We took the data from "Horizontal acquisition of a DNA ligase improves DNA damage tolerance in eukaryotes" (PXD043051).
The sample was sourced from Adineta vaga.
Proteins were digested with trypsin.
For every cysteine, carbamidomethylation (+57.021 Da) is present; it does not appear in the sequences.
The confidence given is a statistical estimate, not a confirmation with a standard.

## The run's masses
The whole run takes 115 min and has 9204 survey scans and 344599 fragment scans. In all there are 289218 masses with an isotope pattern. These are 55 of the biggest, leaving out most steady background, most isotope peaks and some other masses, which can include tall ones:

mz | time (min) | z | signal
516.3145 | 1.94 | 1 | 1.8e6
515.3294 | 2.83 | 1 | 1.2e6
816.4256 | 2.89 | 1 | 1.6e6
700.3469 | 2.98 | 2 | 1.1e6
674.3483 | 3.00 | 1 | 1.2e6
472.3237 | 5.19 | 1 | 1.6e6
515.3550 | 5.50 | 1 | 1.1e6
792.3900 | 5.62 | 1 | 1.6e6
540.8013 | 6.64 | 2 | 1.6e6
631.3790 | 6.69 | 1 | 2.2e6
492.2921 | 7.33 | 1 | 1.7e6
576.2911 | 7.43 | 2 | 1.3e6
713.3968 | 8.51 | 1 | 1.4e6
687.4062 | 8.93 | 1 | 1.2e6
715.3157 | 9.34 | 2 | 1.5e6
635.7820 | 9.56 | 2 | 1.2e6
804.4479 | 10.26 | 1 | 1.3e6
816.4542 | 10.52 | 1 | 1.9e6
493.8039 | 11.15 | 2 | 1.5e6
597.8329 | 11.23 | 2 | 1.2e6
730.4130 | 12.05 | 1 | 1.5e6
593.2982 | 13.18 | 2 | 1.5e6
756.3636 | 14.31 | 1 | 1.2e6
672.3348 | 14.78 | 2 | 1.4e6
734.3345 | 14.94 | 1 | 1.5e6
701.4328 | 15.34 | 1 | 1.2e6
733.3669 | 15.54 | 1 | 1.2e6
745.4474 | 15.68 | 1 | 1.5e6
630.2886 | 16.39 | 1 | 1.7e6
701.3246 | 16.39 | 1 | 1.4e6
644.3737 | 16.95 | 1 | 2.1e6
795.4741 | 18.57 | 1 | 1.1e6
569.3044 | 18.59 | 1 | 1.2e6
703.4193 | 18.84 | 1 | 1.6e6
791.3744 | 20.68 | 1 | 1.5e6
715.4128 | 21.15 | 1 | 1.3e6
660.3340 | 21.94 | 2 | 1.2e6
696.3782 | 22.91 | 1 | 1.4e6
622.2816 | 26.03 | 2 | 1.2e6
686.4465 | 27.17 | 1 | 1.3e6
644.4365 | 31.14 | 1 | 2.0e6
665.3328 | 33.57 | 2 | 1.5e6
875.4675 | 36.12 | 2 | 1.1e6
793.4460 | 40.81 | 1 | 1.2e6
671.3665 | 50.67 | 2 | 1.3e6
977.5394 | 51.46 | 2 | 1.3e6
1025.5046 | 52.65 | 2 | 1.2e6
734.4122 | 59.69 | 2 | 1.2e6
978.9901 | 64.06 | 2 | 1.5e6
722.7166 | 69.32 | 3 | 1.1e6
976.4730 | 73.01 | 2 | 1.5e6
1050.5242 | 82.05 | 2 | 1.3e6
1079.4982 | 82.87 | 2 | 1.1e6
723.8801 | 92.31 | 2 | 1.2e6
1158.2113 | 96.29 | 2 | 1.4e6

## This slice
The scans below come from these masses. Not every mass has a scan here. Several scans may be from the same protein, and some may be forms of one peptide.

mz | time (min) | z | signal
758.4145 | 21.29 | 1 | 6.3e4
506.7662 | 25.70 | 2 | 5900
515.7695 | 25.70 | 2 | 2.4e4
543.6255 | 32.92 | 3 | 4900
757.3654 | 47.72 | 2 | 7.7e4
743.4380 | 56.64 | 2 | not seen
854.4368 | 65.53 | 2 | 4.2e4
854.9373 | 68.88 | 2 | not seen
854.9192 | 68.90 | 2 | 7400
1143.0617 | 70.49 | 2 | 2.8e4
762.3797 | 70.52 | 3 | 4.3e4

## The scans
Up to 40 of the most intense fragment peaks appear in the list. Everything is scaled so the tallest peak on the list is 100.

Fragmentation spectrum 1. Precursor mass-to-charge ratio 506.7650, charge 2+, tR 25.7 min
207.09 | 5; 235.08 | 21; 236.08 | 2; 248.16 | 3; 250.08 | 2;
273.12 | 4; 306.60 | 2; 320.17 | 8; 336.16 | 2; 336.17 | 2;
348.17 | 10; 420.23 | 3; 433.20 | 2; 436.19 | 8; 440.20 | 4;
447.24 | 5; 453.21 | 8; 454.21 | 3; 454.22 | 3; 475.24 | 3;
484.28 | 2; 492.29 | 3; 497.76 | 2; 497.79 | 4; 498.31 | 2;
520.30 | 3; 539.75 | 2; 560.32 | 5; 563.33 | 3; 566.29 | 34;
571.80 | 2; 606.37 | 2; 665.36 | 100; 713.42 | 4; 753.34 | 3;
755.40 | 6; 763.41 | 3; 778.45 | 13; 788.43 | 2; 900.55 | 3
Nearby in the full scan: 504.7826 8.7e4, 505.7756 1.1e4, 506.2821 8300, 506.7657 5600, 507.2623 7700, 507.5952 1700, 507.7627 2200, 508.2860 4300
Peptide: D(-h2o)HIVLYDR
Confidence: fairly high
Runners-up: none
Protein: Rhodanese domain-containing protein (XAT740_LOCUS22697, A0A814V7X0, Adineta ricciae)
Marked peaks: y5 = 665.36; y4 = 566.29; b2 = 235.08; y6 = 778.45; b3 = 348.17; y3 = 453.21; y3-NH3 = 436.19; a3 = 320.17; b5 = 560.32; b4 = 447.24; a2 = 207.09; y2-NH3 = 273.12

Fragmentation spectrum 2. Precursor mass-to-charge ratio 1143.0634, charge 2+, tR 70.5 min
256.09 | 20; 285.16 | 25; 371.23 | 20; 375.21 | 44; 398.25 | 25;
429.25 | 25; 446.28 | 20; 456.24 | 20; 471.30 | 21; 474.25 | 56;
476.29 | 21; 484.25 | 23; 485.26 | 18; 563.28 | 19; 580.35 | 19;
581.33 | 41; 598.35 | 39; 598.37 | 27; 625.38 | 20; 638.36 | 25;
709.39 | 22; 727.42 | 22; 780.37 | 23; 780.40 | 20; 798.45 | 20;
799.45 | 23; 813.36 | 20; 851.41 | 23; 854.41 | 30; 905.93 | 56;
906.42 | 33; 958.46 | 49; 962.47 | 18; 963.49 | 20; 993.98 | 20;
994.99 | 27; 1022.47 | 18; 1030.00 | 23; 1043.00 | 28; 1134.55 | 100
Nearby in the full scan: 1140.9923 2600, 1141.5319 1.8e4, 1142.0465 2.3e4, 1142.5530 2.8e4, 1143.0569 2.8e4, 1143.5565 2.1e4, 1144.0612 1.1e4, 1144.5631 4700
Peptide: SLVANLGAANCFTIDHLDEPK
Confidence: fairly high
Runners-up: none
Protein: Adenosine kinase (IZO911_LOCUS16387, A0A814EVW0, Adineta steineri)
Marked peaks: prec-NH3++ = 1134.55; b6-NH3 = 581.33; b6 = 598.35; y19++ = 1043.00; internal-VAN = 285.16; b7-NH3 = 638.36; y13++ = 780.37; b8-NH3 = 709.39; b4 = 371.23; b6-H2O = 580.35; b5 = 485.26

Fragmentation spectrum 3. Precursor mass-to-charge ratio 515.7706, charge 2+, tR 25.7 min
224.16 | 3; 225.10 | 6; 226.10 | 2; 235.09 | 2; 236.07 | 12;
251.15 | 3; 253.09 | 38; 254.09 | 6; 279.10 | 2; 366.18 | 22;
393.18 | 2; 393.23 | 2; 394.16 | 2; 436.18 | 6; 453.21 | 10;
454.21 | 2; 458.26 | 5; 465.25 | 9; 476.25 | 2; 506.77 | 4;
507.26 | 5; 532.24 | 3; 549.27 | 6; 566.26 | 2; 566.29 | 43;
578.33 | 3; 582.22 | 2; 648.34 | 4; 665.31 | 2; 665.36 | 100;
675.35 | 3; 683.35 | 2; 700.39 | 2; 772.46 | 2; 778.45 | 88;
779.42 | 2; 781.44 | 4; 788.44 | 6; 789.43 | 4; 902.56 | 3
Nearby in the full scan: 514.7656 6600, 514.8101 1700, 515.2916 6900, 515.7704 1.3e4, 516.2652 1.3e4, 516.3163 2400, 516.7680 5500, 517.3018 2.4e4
Compared with scan 1, the neutral mass is about 18.01 Da heavier. Recurring here: scan 1's y3, y4, y5 and y6. Shifted by that mass: that scan's b2 to 253.09, b3 to 366.18, b4 to 465.25, b5 to 578.33.
Peptide: DHIVLYDR
Confidence: high
Runners-up: none
Protein: Rhodanese domain-containing protein (XAT740_LOCUS22697, A0A814V7X0, Adineta ricciae)
Marked peaks: y5 = 665.36; y6 = 778.45; y4 = 566.29; b2 = 253.09; b3 = 366.18; y3 = 453.21; b4 = 465.25; y3-NH3 = 436.18; y4-NH3 = 549.27; a2 = 225.10; prec-H2O++ isotope = 507.26; y7++ = 458.26; prec-H2O++ = 506.77; y5-NH3 = 648.34; internal-HI = 251.15; b5 = 578.33; internal-YD = 279.10; b2-H2O = 235.09

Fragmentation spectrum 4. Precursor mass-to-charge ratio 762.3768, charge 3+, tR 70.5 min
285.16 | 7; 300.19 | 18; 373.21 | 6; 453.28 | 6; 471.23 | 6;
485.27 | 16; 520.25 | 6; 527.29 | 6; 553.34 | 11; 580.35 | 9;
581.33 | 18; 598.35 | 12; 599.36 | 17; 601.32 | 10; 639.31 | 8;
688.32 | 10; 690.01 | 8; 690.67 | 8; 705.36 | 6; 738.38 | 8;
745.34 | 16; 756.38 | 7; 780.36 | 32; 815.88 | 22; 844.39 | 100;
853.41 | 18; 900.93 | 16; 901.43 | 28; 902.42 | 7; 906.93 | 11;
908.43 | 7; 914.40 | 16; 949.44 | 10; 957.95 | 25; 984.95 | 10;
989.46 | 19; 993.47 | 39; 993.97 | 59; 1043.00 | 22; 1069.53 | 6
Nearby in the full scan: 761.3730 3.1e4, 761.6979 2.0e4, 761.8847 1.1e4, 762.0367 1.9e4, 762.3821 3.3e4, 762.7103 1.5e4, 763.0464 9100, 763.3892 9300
The same neutral mass as scan 2, in a different charge state and at about the same time. Recurring here: that scan's b5, b6, y13++ and y19++.
Peptide: SLVANLGAANCFTIDHLDEPK
Confidence: high
Runners-up: none
Protein: Adenosine kinase (IZO911_LOCUS16387, A0A814EVW0, Adineta steineri)
Marked peaks: y15++ = 844.39; y18++ isotope = 993.97; y18++ = 993.47; y13++ = 780.36; y16++ isotope = 901.43; y17++ = 957.95; y14++ = 815.88; y19++ = 1043.00; b3 = 300.19; y7 = 853.41; b6-NH3 = 581.33; b5 = 485.27; y16++ = 900.93; b6 = 598.35; y17-NH3++ = 949.44; y18-NH3++ = 984.95; y5 = 601.32; b6-H2O = 580.35; y6 = 738.38; internal-VAN = 285.16; prec-H2O+++ = 756.38; y3 = 373.21

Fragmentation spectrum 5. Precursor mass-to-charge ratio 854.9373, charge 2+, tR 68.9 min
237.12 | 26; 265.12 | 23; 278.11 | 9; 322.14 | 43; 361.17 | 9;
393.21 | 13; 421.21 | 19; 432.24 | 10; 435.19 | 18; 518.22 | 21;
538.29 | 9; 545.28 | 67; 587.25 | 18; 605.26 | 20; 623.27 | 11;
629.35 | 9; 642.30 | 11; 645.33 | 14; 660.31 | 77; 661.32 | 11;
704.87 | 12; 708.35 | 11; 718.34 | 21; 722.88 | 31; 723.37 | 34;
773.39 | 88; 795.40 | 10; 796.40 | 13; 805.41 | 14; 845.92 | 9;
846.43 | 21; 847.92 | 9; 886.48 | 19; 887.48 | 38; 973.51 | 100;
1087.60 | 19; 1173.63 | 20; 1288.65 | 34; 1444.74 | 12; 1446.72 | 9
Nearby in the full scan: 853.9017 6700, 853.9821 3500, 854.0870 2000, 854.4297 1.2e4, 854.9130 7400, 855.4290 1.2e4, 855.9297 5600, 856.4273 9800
Peptide: TYGVDSLSILN(deam)GGFHK
Confidence: high
Runners-up: none
Protein: Rhodanese domain-containing protein (XAT740_LOCUS22697, A0A814V7X0, Adineta ricciae)
Marked peaks: y9 = 973.51; y7 = 773.39; y6 = 660.31; y5 = 545.28; b3 = 322.14; y12 = 1288.65; y14++ = 722.88; a2 = 237.12; b2 = 265.12; b5-H2O = 518.22; prec-NH3++ = 846.43; b7-H2O = 718.34; y11 = 1173.63; b6-H2O = 605.26; y8 = 886.48; b4 = 421.21; internal-YGVD = 435.19; a4 = 393.21; y14 = 1444.74; b6 = 623.27; y15-H2O++ = 795.40; prec-H2O++ = 845.92

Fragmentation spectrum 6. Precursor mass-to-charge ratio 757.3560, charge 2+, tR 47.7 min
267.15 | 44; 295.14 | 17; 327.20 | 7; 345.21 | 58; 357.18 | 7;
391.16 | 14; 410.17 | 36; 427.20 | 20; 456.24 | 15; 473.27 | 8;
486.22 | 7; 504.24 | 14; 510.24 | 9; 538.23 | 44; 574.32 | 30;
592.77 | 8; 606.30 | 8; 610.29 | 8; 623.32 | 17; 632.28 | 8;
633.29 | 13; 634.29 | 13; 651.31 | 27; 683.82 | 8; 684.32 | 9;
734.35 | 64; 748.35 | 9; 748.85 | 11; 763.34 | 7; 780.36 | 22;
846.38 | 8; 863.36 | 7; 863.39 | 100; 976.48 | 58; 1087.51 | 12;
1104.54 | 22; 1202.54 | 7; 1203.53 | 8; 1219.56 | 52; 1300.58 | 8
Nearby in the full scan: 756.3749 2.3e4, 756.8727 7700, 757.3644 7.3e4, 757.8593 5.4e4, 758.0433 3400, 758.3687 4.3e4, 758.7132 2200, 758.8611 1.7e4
Peptide: FFDQLECTQPTK
Confidence: high
Runners-up: none
Protein: Rhodanese domain-containing protein (XAT740_LOCUS22697, A0A814V7X0, Adineta ricciae)
Marked peaks: y7 = 863.39; y6 = 734.35; y8 = 976.48; y3 = 345.21; y10 = 1219.56; a2 = 267.15; b4 = 538.23; b3 = 410.17; y5 = 574.32; b5 = 651.31; y9 = 1104.54; b6 = 780.36; a5 = 623.32; b2 = 295.14; y4-NH3 = 456.24; internal-FDQL = 504.24; internal-FDQ = 391.16; b5-NH3 = 634.29; y9-NH3 = 1087.51; prec-NH3++ = 748.85; a4 = 510.24; prec-H2O++ = 748.35; y11++ isotope = 684.32; y4 = 473.27; y11++ = 683.82; y10++ = 610.29; y10-NH3 = 1202.54; internal-DQLE = 486.22; b6-NH3 = 763.34; y3-H2O = 327.20; internal-DQL = 357.18

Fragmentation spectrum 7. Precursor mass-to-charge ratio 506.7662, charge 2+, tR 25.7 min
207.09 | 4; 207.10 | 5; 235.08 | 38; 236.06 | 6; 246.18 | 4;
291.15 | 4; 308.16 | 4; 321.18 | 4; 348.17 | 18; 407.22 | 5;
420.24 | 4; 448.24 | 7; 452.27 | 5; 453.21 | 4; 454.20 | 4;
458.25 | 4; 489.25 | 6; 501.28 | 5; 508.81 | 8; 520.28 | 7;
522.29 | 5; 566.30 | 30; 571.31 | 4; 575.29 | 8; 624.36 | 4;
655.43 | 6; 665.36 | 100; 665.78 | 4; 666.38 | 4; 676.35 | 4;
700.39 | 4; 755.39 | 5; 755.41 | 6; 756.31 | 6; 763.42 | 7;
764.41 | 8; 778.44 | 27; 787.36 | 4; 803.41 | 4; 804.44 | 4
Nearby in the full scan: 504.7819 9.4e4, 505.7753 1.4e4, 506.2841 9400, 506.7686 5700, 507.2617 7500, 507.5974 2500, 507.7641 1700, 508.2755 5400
The same precursor as scan 1 and at about the same time. The peaks in common include that scan's b2, b3, y3, y4, y5 and y6.
Peptide: D(-h2o)HIVLYDR
Confidence: fairly high
Runners-up: none
Protein: Rhodanese domain-containing protein (XAT740_LOCUS22697, A0A814V7X0, Adineta ricciae)
Marked peaks: y5 = 665.36; b2 = 235.08; y4 = 566.30; y6 = 778.44; b3 = 348.17; y7++ = 458.25; y3 = 453.21; a2 = 207.09

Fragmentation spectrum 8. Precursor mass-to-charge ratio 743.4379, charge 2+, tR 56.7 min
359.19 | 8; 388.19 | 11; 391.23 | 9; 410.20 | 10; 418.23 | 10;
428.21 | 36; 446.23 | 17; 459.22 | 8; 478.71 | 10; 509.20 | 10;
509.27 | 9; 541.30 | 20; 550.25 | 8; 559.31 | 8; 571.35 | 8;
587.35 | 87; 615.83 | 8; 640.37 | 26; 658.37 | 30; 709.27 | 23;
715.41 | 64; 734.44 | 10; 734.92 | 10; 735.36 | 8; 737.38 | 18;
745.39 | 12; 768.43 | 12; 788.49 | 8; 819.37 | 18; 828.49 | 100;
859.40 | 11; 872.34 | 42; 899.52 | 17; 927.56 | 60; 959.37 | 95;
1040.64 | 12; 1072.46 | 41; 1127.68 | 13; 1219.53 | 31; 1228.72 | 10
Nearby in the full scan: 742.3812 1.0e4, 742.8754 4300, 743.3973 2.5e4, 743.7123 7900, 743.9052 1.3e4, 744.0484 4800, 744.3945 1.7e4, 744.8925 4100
Peptide: unknown

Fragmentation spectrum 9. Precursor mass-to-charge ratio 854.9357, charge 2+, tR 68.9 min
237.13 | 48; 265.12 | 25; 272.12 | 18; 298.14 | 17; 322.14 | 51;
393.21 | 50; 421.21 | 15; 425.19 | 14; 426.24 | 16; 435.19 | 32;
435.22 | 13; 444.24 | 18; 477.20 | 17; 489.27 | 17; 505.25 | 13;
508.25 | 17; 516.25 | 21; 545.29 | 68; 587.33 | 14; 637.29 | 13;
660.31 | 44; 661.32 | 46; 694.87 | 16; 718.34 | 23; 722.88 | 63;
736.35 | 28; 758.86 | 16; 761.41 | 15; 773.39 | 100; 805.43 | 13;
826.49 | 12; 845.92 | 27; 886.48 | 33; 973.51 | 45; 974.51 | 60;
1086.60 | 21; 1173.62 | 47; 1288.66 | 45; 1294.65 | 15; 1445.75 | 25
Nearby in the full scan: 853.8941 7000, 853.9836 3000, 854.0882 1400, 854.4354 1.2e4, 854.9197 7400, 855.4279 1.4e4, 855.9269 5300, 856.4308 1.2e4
The same precursor as scan 5 and at about the same time. Shared peaks include scan 5's y5, y6, y7, y8, y9, y11, y12 and y14++.
Peptide: TYGVDSLSILN(deam)GGFHK
Confidence: high
Runners-up: none
Protein: Rhodanese domain-containing protein (XAT740_LOCUS22697, A0A814V7X0, Adineta ricciae)
Marked peaks: y7 = 773.39; y5 = 545.29; y14++ = 722.88; b3 = 322.14; a4 = 393.21; a2 = 237.13; y11 = 1173.62; y12 = 1288.66; y9 = 973.51; y6 = 660.31; y8 = 886.48; b7 = 736.35; prec-H2O++ = 845.92; b2 = 265.12; b7-H2O = 718.34; y10 = 1086.60; b4 = 421.21; y11++ = 587.33; y8-NH3++ = 435.22

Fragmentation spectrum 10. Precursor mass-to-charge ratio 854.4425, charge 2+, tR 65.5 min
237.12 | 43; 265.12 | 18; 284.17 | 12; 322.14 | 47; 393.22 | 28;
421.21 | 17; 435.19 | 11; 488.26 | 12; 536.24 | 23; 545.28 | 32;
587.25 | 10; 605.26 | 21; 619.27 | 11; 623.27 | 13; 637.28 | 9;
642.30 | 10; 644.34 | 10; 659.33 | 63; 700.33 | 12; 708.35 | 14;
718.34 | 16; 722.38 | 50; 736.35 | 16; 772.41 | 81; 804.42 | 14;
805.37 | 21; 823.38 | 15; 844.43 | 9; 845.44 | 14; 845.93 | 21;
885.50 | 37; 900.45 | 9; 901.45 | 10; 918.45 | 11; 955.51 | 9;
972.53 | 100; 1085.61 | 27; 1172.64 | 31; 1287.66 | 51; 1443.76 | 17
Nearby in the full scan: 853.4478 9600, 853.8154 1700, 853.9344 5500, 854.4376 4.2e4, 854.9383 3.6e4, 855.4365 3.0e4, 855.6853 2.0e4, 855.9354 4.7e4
Compared with scan 9, the neutral mass is about 0.99 Da lighter. Shared peaks include scan 9's b2, b3, b4, b7 and y5. Shifted by that mass: scan 9's y6 to 659.33, y7 to 772.41, y8 to 885.50, y9 to 972.53, y10 to 1085.61.
Peptide: TYGVDSLSILNGGFHK
Confidence: high
Runners-up: none
Protein: Rhodanese domain-containing protein (XAT740_LOCUS22697, A0A814V7X0, Adineta ricciae)
Marked peaks: y9 = 972.53; y7 = 772.41; y6 = 659.33; y12 = 1287.66; y14++ = 722.38; b3 = 322.14; a2 = 237.12; y8 = 885.50; y5 = 545.28; y11 = 1172.64; a4 = 393.22; y10 = 1085.61; b5 = 536.24; prec-NH3++ = 845.93; b6-H2O = 605.26; b8-H2O = 805.37; b2 = 265.12; y14 = 1443.76; b4 = 421.21; b7-H2O = 718.34; b7 = 736.35; b8 = 823.38; a7 = 708.35; prec-H2O++ = 845.44; b6 = 623.27; y4 = 488.26; y2 = 284.17; b9-H2O = 918.45; internal-YGVD = 435.19; y6-NH3 = 642.30; y12++ = 644.34; y9-NH3 = 955.51

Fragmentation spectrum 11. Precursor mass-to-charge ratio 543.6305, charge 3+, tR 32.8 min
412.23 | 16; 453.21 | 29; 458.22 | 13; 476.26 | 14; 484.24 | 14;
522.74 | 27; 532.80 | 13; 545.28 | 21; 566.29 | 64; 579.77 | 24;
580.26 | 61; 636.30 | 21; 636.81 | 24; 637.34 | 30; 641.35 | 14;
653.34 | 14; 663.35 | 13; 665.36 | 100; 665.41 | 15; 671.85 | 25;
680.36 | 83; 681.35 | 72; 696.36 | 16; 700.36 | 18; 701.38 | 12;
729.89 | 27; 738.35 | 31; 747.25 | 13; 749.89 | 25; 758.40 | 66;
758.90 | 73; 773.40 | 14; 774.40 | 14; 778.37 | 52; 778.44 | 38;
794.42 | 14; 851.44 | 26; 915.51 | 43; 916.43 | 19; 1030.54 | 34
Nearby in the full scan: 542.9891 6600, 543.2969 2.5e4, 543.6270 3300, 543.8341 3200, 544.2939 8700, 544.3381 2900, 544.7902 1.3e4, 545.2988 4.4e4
Against scan 3, the neutral mass is about 598.34 Da heavier. Recurring here: that scan's y3, y4, y5 and y6. Moved by the same mass: scan 3's b2 to 851.44 (b8 here).
Peptide: LGVSNKDHIVLYDR
Confidence: high
Runners-up: none
Protein: Rhodanese domain-containing protein (XAT740_LOCUS22697, A0A814V7X0, Adineta ricciae)
Marked peaks: y5 = 665.36; y11++ = 680.36; y13++ isotope = 758.90; y13++ = 758.40; y4 = 566.29; y7 = 915.51; y6 = 778.44; y8 = 1030.54; y3 = 453.21; y12++ = 729.89; b8 = 851.44; y13-NH3++ = 749.89; b7-H2O = 696.36

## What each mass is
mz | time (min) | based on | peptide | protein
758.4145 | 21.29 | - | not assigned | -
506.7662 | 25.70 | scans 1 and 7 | D(-h2o)HIVLYDR | Rhodanese domain-containing protein (A0A814V7X0)
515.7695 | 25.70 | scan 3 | DHIVLYDR | Rhodanese domain-containing protein (A0A814V7X0)
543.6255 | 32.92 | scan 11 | LGVSNKDHIVLYDR | Rhodanese domain-containing protein (A0A814V7X0)
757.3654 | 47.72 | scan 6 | FFDQLECTQPTK | Rhodanese domain-containing protein (A0A814V7X0)
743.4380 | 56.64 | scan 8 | not assigned | -
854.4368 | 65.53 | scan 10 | TYGVDSLSILNGGFHK | Rhodanese domain-containing protein (A0A814V7X0)
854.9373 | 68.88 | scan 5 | TYGVDSLSILN(deam)GGFHK | Rhodanese domain-containing protein (A0A814V7X0)
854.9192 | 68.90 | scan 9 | TYGVDSLSILN(deam)GGFHK | Rhodanese domain-containing protein (A0A814V7X0)
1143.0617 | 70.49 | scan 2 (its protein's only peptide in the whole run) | SLVANLGAANCFTIDHLDEPK | Adenosine kinase (A0A814EVW0) (rests on one peptide)
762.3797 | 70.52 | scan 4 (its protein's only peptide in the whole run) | SLVANLGAANCFTIDHLDEPK | Adenosine kinase (A0A814EVW0) (rests on one peptide)

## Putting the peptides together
- Scans 1, 3, 5, 6, 7, 9, 10 and 11: 4 peptides of Rhodanese domain-containing protein (XAT740_LOCUS22697, A0A814V7X0, Adineta ricciae). These scans cover residues 52-63, 82-95 and 112-127 of its 290 residues.